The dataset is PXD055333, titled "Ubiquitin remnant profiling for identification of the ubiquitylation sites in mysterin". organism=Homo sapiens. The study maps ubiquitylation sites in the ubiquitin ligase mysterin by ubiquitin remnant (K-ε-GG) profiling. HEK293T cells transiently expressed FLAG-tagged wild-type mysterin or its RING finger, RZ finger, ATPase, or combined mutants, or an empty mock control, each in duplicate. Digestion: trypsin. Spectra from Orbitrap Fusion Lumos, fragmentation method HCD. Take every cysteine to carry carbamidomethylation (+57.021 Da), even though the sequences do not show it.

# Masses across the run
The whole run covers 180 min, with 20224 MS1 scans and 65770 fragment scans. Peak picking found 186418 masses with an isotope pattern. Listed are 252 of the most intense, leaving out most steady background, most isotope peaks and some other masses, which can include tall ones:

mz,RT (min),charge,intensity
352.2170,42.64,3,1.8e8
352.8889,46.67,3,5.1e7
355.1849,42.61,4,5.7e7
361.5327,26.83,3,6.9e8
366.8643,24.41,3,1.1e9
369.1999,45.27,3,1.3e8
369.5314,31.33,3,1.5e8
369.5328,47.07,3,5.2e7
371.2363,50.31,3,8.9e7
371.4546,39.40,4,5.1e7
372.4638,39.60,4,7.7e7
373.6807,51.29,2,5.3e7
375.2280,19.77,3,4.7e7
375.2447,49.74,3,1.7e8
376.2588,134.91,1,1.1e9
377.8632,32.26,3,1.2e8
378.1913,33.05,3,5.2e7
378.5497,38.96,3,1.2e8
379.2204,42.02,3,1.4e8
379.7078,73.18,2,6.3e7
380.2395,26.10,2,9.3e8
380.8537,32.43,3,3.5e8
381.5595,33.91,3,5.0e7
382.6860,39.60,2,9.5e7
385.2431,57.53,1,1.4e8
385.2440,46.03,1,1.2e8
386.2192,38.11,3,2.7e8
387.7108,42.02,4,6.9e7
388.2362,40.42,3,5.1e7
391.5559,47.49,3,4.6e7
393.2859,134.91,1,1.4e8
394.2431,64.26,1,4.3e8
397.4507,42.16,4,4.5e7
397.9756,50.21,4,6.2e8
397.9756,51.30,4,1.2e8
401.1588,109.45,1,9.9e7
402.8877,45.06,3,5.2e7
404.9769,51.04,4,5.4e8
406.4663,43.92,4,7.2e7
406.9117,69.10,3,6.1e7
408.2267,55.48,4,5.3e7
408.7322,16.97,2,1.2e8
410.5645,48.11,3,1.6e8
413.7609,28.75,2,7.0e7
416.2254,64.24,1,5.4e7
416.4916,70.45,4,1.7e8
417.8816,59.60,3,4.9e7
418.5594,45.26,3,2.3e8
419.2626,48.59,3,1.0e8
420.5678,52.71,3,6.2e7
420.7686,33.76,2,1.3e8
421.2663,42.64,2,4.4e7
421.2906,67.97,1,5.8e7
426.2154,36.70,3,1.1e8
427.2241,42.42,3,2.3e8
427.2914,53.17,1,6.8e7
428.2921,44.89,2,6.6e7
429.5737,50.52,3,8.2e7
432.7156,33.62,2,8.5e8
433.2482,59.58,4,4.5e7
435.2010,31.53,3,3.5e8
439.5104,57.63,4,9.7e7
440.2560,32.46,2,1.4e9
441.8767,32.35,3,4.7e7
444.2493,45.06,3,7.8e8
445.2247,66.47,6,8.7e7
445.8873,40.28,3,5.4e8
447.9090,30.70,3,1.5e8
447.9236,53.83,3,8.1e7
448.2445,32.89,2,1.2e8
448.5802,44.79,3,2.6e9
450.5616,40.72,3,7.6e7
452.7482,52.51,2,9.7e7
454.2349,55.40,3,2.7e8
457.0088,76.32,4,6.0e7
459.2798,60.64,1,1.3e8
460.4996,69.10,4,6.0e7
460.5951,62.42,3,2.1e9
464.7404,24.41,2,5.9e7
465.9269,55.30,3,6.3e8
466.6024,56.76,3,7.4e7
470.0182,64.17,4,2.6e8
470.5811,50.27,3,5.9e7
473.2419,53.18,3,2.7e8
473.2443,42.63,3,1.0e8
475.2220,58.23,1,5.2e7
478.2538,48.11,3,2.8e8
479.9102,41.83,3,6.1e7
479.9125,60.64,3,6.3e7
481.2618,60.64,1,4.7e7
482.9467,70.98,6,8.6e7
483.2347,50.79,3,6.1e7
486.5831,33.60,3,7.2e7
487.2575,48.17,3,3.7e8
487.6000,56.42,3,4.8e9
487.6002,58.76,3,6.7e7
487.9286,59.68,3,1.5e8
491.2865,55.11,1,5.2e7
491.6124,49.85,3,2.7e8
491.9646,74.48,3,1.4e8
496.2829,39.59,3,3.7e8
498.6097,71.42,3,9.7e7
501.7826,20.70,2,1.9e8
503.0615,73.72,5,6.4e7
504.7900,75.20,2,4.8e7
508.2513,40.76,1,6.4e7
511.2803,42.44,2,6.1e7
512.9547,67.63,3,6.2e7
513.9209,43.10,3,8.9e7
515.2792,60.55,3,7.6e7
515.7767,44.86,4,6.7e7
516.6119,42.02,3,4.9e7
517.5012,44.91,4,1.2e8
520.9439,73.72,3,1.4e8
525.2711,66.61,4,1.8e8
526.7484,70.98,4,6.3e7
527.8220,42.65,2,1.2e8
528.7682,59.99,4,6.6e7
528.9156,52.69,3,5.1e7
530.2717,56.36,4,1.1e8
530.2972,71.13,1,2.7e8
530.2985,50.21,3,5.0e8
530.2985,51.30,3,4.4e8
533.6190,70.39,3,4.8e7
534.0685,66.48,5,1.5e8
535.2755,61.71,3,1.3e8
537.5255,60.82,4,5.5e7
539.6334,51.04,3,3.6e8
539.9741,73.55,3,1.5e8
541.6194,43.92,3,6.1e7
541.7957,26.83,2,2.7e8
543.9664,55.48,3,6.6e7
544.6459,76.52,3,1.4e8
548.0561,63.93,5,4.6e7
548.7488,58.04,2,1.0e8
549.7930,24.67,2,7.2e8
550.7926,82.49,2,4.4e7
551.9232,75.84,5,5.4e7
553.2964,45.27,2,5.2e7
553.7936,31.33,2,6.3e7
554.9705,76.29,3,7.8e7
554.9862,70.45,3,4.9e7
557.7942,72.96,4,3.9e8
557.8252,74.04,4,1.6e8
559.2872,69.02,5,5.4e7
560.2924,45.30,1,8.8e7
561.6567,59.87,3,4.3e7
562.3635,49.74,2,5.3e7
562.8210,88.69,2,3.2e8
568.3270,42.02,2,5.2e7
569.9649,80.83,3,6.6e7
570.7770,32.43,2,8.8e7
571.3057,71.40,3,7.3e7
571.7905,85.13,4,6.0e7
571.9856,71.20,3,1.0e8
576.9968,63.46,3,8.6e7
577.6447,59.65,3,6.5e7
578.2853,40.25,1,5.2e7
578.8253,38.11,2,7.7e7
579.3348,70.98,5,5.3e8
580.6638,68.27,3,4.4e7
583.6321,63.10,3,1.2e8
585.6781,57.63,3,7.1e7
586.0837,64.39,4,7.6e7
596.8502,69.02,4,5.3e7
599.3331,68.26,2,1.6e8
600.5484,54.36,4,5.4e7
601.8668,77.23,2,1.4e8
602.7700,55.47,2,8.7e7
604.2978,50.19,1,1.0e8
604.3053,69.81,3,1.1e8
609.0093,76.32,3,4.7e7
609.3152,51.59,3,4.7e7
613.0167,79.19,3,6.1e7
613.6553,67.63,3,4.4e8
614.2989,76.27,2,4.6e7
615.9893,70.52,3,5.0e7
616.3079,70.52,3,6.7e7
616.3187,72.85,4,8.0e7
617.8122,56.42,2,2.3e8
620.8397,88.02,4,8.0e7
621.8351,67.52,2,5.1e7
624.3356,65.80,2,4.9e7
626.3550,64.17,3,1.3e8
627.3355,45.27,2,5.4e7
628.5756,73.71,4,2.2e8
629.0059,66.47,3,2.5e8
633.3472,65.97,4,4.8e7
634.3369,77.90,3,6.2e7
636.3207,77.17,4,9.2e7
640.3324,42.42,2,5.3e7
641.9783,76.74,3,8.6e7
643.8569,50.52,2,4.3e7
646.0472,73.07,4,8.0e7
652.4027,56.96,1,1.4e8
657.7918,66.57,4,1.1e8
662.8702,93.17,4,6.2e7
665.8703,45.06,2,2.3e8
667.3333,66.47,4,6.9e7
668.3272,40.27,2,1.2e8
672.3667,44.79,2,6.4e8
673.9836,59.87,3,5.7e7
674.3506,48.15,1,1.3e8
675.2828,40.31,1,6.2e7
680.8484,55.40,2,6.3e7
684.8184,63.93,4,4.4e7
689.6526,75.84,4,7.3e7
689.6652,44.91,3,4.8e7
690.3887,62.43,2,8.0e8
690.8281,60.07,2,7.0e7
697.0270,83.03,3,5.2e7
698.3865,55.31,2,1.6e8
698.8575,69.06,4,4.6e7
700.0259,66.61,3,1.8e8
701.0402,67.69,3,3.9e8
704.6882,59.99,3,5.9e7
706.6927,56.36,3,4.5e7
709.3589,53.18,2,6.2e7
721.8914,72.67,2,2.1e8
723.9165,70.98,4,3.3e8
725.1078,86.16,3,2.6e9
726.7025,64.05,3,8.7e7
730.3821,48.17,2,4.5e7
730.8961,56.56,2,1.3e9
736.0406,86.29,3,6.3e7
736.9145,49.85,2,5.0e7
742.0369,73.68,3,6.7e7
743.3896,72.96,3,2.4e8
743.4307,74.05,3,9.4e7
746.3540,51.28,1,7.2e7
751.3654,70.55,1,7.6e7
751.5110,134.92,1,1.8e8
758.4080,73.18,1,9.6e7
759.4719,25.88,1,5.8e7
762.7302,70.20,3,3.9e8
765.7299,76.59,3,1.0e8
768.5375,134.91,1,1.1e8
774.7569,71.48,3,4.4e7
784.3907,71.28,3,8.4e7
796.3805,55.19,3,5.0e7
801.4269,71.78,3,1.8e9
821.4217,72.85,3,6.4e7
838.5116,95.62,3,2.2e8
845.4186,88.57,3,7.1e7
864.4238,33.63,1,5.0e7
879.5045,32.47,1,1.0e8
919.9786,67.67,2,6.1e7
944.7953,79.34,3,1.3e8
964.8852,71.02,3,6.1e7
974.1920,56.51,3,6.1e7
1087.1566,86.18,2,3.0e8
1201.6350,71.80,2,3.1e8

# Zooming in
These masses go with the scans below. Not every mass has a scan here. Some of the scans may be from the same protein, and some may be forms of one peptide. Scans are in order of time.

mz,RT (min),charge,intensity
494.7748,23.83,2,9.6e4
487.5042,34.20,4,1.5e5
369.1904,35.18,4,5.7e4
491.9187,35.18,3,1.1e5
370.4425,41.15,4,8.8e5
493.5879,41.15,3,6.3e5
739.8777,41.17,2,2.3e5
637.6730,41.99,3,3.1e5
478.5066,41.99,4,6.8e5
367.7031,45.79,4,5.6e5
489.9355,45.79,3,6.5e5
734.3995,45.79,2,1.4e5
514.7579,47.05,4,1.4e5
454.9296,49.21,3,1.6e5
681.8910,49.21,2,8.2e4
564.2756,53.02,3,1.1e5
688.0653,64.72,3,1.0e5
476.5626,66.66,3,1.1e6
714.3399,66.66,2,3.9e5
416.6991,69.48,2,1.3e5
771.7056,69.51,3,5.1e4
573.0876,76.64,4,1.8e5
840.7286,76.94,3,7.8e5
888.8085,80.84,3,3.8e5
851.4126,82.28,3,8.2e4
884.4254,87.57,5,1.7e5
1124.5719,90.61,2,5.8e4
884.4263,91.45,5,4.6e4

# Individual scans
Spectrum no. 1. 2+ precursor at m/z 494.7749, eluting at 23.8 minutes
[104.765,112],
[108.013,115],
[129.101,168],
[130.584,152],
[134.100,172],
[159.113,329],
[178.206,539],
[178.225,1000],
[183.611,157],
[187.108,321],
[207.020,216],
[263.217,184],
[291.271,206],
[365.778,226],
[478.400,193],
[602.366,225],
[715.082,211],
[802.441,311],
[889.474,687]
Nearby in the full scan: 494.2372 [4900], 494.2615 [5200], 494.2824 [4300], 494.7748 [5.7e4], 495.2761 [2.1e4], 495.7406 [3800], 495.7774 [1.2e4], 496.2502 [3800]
Ion assignments: 889.474 -> y7, 159.113 -> a2, 187.108 -> b2, 802.441 -> y6, 602.366 -> y4, 129.101 -> y1-18
Matches:
  VSAEK[GG]VNK	more likely than not, 80%

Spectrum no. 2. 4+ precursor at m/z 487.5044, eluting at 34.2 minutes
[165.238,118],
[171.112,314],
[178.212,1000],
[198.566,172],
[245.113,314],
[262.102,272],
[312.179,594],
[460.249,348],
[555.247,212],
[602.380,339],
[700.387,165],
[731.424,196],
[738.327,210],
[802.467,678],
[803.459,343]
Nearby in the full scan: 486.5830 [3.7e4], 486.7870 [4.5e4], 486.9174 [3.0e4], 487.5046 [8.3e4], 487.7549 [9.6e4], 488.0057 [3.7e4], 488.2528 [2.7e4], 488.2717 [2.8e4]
Ion assignments: 312.179 -> y2, 555.247 -> y9(2+), 738.327 -> y6
Matches:
  K[GG]LPKGTVSFHSHSDHR	less likely, 35%
  KLPK[GG]GTVSFHSHSDHR	less likely, 25%

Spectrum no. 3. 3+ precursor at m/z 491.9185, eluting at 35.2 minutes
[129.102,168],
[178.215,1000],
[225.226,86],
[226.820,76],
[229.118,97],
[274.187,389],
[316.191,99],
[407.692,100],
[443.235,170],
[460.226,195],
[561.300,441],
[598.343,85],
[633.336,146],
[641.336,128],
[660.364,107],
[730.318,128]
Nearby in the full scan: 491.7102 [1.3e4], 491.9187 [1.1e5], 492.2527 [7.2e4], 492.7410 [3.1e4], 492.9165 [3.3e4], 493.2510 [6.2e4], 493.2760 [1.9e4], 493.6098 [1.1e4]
Ion assignments: 561.300 -> y5, 274.187 -> y2, 660.364 -> y6, 407.692 -> b6(2+)
Matches:
  DRNGK[GG]EVATDVR	highly likely, 90%

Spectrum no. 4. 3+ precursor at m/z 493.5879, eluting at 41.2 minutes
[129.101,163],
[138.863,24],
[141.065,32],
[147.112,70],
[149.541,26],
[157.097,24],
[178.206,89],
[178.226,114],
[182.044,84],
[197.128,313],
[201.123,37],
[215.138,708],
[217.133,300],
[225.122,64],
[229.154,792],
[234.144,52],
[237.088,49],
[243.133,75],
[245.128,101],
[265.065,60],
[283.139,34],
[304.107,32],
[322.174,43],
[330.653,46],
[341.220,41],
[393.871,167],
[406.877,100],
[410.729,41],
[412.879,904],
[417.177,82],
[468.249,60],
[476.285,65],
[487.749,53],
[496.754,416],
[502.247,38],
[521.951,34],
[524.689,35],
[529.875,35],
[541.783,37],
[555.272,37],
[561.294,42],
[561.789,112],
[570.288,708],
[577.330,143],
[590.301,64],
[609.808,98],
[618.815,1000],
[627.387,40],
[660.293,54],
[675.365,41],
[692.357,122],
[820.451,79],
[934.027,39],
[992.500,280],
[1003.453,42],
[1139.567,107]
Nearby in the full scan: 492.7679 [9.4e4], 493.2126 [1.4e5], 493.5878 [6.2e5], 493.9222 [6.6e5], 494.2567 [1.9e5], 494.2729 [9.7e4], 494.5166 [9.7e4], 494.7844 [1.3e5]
Ion assignments: 618.815 -> y10(2+), 412.879 -> y10(3+), 215.138 -> a2, 570.288 -> y9(2+), 496.754 -> y8(2+), 217.133 -> PF-28 internal, 992.500 -> y8, 129.101 -> y1-18, 577.330 -> y4, 692.357 -> y5, 1139.567 -> y9, 245.128 -> PF internal, 609.808 -> y10-18(2+), 417.177 -> PFGD internal, 820.451 -> y6, 243.133 -> b2, 147.112 -> y1, 476.285 -> y3, 225.122 -> b2-18, 487.749 -> y8-18(2+), 234.144 -> y2, 322.174 -> b3-18, 410.729 -> y6(2+)
Matches:
  ELPFGDKDTK[GG]SK	almost certain, 99%

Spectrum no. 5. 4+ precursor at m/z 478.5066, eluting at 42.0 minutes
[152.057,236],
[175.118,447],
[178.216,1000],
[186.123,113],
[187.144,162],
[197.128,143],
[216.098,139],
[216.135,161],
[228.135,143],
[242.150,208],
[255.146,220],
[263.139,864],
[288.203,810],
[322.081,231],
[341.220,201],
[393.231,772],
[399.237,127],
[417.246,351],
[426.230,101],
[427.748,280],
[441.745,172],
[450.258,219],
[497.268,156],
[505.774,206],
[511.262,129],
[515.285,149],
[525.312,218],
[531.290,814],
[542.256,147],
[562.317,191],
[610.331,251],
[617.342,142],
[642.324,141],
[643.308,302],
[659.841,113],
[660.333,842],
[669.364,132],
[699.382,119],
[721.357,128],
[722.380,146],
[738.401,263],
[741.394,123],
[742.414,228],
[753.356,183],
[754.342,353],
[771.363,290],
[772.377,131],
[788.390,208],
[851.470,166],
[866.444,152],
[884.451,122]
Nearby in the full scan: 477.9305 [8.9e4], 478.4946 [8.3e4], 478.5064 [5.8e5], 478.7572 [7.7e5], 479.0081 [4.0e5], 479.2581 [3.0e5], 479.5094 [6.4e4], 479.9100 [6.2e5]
Ion assignments: 660.333 -> y5, 531.290 -> y4, 288.203 -> y2, 175.118 -> y1, 417.246 -> y3, 643.308 -> y5-17, 771.363 -> y6-17, 610.331 -> PGK[GG]NV internal, 255.146 -> b3-18, 525.312 -> KPGK[GG] internal, 788.390 -> y6, 242.150 -> QL internal, 505.774 -> b9(2+), 341.220 -> VQL internal, 562.317 -> b10(2+), 441.745 -> b8(2+), 216.135 -> SK internal, 228.135 -> VQ internal, 617.342 -> b11-18(2+), 642.324 -> y5-18, 669.364 -> b6, 511.262 -> PGK[GG]N internal, 399.237 -> y3-18, 884.451 -> y7-17
Matches:
  GSKPGK[GG]NVQLQENEIR	highly likely, 85%
  GSK[GG]PGKNVQLQENEIR	less likely, 15%

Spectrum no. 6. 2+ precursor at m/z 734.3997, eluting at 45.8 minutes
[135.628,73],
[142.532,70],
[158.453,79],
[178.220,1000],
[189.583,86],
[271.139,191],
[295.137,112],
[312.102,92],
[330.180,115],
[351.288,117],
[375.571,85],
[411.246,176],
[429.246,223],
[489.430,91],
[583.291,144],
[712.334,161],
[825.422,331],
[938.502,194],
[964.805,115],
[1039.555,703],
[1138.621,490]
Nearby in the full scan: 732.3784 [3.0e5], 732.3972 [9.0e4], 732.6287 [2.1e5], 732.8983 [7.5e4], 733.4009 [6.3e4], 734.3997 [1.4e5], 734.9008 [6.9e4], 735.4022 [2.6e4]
Ion assignments: 1039.555 -> y9, 1138.621 -> y10, 825.422 -> y7, 429.246 -> b3, 938.502 -> y8, 411.246 -> y3, 712.334 -> y6, 583.291 -> y5, 330.180 -> b2
Matches:
  SK[GG]VTLLEGDHVR	almost certain, 99%

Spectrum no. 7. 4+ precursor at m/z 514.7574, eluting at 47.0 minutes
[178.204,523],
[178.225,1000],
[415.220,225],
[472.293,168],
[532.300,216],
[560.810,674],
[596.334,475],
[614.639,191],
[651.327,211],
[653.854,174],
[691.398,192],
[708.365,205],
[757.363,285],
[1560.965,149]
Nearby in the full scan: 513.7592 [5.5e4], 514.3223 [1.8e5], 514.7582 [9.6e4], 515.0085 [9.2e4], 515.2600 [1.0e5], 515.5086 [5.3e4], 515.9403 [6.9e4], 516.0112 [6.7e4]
Ion assignments: 560.810 -> y8(2+), 596.334 -> y9(2+), 532.300 -> y7(2+), 708.365 -> y5
Matches:
  SQNKEDYAGLK[GG]EEFRK	highly likely, 90%

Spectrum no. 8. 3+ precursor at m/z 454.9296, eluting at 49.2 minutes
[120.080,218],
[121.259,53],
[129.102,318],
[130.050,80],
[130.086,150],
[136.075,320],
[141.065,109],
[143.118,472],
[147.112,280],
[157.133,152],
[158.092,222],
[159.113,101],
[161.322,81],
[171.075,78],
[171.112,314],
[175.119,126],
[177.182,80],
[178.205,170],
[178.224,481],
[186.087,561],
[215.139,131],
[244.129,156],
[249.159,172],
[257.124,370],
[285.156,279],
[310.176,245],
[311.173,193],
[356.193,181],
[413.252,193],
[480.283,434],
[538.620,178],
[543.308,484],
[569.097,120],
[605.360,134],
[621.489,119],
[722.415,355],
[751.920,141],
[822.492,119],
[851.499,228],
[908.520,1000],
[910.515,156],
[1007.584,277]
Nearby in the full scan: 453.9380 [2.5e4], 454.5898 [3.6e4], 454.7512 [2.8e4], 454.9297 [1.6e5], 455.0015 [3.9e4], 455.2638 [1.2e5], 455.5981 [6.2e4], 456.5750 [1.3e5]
Ion assignments: 908.520 -> y7, 186.087 -> AN internal, 143.118 -> a2, 480.283 -> y4, 257.124 -> ANA internal, 722.415 -> y5, 136.075 -> immonium Y, 129.102 -> y1-18, 171.112 -> b2, 147.112 -> y1, 285.156 -> b3, 1007.584 -> y8, 310.176 -> y2, 158.092 -> AN-28 internal, 413.252 -> K[GG]GI internal, 356.193 -> b4, 130.086 -> y1-17
Matches:
  VANAVSVK[GG]GIYK	almost certain, 99%

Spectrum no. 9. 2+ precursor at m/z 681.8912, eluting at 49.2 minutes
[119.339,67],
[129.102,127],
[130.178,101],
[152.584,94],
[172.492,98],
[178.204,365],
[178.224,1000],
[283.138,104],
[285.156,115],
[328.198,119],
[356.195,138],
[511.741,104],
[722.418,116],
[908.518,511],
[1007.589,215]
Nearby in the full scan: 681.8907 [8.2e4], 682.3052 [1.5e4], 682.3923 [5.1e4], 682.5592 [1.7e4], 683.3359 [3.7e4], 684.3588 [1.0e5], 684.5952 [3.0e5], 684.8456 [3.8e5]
The same neutral mass as scan 8, at another charge and at about the same time. Shared peaks include scan 8's b3, b4, y5, y7 and y8.
Ion assignments: 908.518 -> y7, 1007.589 -> y8, 356.195 -> b4, 129.102 -> y1-18, 328.198 -> a4, 722.418 -> y5, 285.156 -> b3
Matches:
  VANAVSVK[GG]GIYK	highly likely, 90%

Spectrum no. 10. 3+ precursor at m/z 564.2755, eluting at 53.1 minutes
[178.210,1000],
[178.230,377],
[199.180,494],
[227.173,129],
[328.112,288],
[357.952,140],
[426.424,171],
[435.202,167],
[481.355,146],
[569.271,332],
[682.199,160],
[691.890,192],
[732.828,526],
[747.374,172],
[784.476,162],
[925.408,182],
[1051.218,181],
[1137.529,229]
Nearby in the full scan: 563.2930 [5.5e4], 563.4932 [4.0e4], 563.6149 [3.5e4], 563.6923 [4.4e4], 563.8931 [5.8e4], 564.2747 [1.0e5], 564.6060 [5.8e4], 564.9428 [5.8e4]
Ion assignments: 732.828 -> y11(2+), 199.180 -> a2, 569.271 -> y8(2+), 328.112 -> PDD internal, 1137.529 -> y8, 435.202 -> y3, 227.173 -> b2
Matches:
  LLPDDPYEK[GG]ACQK	highly likely, 90%

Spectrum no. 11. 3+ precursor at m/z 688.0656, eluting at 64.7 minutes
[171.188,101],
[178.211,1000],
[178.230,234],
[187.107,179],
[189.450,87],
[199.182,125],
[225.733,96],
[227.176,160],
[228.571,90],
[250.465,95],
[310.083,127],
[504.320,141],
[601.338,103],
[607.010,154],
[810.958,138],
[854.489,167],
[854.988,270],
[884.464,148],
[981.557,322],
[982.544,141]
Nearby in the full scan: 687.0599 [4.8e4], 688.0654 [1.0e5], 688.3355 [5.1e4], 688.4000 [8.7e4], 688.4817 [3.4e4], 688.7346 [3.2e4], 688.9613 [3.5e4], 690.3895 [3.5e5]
Ion assignments: 981.557 -> y9, 854.988 -> y16(2+) isotope, 854.489 -> y16(2+), 227.176 -> b2, 504.320 -> y4, 810.958 -> y15(2+), 199.182 -> a2
Matches:
  LLQSGGAK[GG]VLPGHSVPLFK	highly likely, 90%

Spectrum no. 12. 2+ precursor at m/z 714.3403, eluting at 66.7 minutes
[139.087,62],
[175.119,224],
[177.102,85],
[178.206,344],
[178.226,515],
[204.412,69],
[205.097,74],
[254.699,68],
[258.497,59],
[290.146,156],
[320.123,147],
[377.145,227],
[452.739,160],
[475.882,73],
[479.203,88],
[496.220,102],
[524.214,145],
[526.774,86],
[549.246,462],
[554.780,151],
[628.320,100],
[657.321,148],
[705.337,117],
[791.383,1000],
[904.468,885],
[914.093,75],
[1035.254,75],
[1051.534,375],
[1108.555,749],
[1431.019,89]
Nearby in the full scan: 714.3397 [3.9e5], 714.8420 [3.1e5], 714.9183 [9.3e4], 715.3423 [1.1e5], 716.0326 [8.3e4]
Ion assignments: 791.383 -> y5, 904.468 -> y6, 1108.555 -> y8, 549.246 -> y4, 1051.534 -> y7, 377.145 -> b4, 175.119 -> y1, 452.739 -> y6(2+), 290.146 -> y2, 554.780 -> y8(2+), 320.123 -> b3, 524.214 -> b5, 705.337 -> precursor-18(2+), 496.220 -> a5, 628.320 -> y9(2+), 177.102 -> GF-28 internal, 205.097 -> GF internal
Matches:
  DGFGFIK[GG]CVDR	almost certain, 99%

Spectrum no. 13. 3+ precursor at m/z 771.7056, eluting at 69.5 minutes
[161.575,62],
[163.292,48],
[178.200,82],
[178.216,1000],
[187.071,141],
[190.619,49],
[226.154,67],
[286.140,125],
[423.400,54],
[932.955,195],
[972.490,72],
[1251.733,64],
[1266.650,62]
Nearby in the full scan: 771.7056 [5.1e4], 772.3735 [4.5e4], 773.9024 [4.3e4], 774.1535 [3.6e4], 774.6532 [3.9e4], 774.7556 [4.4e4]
Ion assignments: 932.955 -> y16(2+), 187.071 -> b2, 286.140 -> b3
Matches:
  GEVYPFGIVGM[Oxidation]ANK[GG]GDCLQK	about even, 50%
  GEVYPFGIVGM[Oxidation]ANKGDCLQK[GG]	less likely, 10%

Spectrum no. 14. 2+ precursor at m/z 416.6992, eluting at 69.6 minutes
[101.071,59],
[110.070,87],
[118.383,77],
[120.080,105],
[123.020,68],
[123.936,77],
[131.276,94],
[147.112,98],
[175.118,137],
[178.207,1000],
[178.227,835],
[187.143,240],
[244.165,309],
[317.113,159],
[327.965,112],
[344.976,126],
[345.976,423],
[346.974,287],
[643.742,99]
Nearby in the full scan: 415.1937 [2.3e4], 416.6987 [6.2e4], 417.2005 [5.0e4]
Ion assignments: no assignments
Matches: none found

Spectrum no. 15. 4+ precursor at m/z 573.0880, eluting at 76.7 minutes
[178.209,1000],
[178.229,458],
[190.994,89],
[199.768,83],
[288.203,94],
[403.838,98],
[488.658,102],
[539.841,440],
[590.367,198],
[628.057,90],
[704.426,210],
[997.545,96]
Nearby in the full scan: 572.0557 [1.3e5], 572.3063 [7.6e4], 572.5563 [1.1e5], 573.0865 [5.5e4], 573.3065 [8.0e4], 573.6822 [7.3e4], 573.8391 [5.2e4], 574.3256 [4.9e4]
Ion assignments: 539.841 -> y9(2+), 590.367 -> y10(2+), 997.545 -> b8, 288.203 -> y2
Matches:
  LSK[GG]PTLENLTPVVLRPEIR	about even, 60%

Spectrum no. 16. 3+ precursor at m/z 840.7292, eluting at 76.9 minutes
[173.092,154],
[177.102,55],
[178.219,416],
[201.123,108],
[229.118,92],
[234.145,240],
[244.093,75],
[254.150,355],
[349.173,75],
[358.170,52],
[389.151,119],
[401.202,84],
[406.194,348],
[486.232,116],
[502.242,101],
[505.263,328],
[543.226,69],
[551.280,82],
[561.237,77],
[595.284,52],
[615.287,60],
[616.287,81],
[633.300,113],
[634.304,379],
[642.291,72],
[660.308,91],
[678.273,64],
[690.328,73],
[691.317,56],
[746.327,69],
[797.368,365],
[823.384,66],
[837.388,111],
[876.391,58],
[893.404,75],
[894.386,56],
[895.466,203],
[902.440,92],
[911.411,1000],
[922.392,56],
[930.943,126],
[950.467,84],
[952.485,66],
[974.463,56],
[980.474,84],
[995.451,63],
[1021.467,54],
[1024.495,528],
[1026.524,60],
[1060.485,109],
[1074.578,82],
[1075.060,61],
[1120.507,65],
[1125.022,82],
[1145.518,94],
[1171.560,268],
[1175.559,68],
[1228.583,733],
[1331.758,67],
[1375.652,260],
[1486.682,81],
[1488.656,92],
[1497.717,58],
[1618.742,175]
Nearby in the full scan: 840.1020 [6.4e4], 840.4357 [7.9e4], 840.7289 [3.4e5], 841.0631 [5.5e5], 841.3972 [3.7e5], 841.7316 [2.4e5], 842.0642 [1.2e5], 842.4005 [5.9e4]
Ion assignments: 911.411 -> y8, 1228.583 -> y11, 1024.495 -> y9, 634.304 -> y6, 797.368 -> y7, 254.150 -> b3-18, 406.194 -> y4, 505.263 -> y5, 1171.560 -> y10, 1375.652 -> y12, 234.145 -> y2, 1618.742 -> y14, 173.092 -> b2, 930.943 -> y15(2+), 389.151 -> VEC internal, 486.232 -> K[GG]DQ internal, 633.300 -> K[GG]DQF internal, 1060.485 -> y17(2+), 201.123 -> TV internal, 502.242 -> CVK[GG] internal, 1145.518 -> b9, 229.118 -> VE internal, 902.440 -> b7, 660.308 -> b6, 980.474 -> y16(2+), 401.202 -> b4, 1125.022 -> y18(2+), 616.287 -> y6-18, 1486.682 -> y13-17, 561.237 -> b5, 893.404 -> y8-18, 244.093 -> DQ internal, 349.173 -> y3, 642.291 -> b6-18, 543.226 -> b5-18, 894.386 -> y8-17, 358.170 -> K[GG]D internal
Matches:
  ATVECVK[GG]DQFGFINYEVGDSK	almost certain, 99%

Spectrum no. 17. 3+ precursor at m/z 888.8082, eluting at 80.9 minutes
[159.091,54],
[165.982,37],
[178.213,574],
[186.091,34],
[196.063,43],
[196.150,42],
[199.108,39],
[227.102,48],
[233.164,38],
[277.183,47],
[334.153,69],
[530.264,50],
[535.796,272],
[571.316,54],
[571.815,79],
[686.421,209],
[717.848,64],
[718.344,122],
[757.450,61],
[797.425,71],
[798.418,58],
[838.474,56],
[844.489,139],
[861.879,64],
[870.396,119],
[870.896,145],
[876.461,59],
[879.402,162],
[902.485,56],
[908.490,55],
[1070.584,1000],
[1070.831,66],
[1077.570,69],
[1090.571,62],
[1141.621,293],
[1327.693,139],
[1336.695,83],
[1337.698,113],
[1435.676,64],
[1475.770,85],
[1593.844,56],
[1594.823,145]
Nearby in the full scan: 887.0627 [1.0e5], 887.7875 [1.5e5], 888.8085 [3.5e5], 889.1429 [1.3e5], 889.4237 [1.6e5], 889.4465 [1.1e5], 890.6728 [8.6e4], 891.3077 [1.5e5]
Ion assignments: no assignments
Matches: unidentified

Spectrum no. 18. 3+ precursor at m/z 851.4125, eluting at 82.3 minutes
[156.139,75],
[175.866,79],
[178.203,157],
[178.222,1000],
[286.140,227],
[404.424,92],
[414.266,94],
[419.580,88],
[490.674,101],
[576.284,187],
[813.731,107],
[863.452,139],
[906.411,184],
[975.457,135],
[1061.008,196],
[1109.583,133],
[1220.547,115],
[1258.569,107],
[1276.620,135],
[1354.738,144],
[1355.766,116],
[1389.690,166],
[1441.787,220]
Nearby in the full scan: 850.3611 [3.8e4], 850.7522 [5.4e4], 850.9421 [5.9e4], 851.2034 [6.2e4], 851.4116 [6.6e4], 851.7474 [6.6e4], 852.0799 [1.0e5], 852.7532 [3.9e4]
Ion assignments: 286.140 -> b3, 576.284 -> y4, 906.411 -> y7, 1389.690 -> y10, 975.457 -> y15(2+), 1276.620 -> b12, 1258.569 -> y9-18
Matches:
  IGDFGLACTDILQK[GG]NTDWTNR	highly likely, 90%

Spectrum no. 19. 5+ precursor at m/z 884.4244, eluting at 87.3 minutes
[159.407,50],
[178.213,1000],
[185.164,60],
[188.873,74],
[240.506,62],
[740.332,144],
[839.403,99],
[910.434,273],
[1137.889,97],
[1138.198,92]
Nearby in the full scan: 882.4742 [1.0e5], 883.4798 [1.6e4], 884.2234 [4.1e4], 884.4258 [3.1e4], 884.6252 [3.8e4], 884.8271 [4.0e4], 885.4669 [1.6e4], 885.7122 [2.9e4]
Ion assignments: 910.434 -> y8, 740.332 -> y6, 839.403 -> y7, 185.164 -> a2
Matches:
  VIGTLLGTVDK[GG]HSVEVTNCFSVPHNESEDEVAVDMEFAK as its M+1 isotope	about even, 50%

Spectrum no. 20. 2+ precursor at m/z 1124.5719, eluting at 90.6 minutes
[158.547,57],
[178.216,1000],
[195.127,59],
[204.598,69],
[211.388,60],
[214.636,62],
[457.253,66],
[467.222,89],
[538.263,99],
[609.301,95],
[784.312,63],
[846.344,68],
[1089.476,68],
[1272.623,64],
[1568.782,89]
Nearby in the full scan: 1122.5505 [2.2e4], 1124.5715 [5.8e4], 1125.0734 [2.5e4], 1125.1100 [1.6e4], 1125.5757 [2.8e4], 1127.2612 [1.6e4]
Ion assignments: 538.263 -> b7, 609.301 -> b8, 1568.782 -> y14, 467.222 -> b6
Matches:
  [Gln->pyro-Glu]-QAAAAAAAAAATAAWTGTTFTK[GG]K	about even, 55%

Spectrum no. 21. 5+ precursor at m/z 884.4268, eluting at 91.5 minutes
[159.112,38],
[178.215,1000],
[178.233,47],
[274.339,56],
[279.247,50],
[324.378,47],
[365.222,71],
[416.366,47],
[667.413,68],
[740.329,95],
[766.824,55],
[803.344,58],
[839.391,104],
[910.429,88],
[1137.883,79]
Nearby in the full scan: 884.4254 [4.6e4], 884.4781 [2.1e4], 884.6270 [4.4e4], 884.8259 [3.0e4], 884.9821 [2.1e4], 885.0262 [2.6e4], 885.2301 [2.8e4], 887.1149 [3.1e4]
Ion assignments: 839.391 -> y7, 740.329 -> y6, 910.429 -> y8, 365.222 -> y3
Matches:
  VIGTLLGTVDK[GG]HSVEVTNCFSVPHNESEDEVAVDMEFAK as its M+1 isotope	about even, 60%

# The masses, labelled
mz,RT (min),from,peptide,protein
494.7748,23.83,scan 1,VSAEK[GG]VNK (uncertain),"CSDE1, if the peptide is right"
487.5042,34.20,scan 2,K[GG]LPKGTVSFHSHSDHR (only a guess),"CSDE1, if the peptide is right"
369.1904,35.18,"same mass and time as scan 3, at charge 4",DRNGK[GG]EVATDVR,CSDE1
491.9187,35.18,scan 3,DRNGK[GG]EVATDVR,CSDE1
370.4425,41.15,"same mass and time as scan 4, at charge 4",ELPFGDKDTK[GG]SK,CSDE1
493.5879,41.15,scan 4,ELPFGDKDTK[GG]SK,CSDE1
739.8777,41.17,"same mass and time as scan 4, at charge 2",ELPFGDKDTK[GG]SK,CSDE1
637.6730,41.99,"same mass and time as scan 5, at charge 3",GSKPGK[GG]NVQLQENEIR (site uncertain),PPP1CC
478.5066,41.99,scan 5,GSKPGK[GG]NVQLQENEIR (site uncertain),PPP1CC
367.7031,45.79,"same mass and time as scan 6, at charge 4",SK[GG]VTLLEGDHVR,CSDE1
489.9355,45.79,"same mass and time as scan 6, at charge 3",SK[GG]VTLLEGDHVR,CSDE1
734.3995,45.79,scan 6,SK[GG]VTLLEGDHVR,CSDE1
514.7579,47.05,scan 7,SQNKEDYAGLK[GG]EEFRK,GSTO1
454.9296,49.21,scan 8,VANAVSVK[GG]GIYK,CASP9
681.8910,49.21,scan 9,VANAVSVK[GG]GIYK,CASP9
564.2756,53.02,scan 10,LLPDDPYEK[GG]ACQK,GSTO1
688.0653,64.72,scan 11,LLQSGGAK[GG]VLPGHSVPLFK,TOPBP1
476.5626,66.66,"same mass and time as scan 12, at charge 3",DGFGFIK[GG]CVDR,CSDE1
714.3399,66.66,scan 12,DGFGFIK[GG]CVDR,CSDE1
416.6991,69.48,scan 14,no label,-
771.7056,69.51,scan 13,GEVYPFGIVGM[Oxidation]ANK[GG]GDCLQK (uncertain),"CSDE1, if the peptide is right"
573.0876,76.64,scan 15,LSK[GG]PTLENLTPVVLRPEIR (uncertain),"CASP9, if the peptide is right"
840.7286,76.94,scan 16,ATVECVK[GG]DQFGFINYEVGDSK,CSDE1
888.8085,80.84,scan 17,no label,-
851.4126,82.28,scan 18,IGDFGLACTDILQK[GG]NTDWTNR,EIF2AK1
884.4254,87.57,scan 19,VIGTLLGTVDK[GG]HSVEVTNCFSVPHNESEDEVAVDMEFAK as its M+1 isotope (uncertain),"EIF3F, if the peptide is right"
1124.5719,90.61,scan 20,[Gln->pyro-Glu]-QAAAAAAAAAATAAWTGTTFTK[GG]K (uncertain),"ZFR, if the peptide is right"
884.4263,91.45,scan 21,VIGTLLGTVDK[GG]HSVEVTNCFSVPHNESEDEVAVDMEFAK as its M+1 isotope (uncertain),"EIF3F, if the peptide is right"

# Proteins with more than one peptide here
- Scans 3, 4, 6, 12 and 16: 5 peptides of Cold shock domain-containing protein E1 (CSDE1, O75534). These scans cover residues 235-246, 296-317, 358-368 and 676-696 of its 798 residues. Scans 1, 2 and 13 may belong here too.
- Scans 7 and 10: 2 peptides of Glutathione S-transferase omega-1 (GSTO1, P78417). These scans cover residues 102-114 and 133-148 of its 241 residues.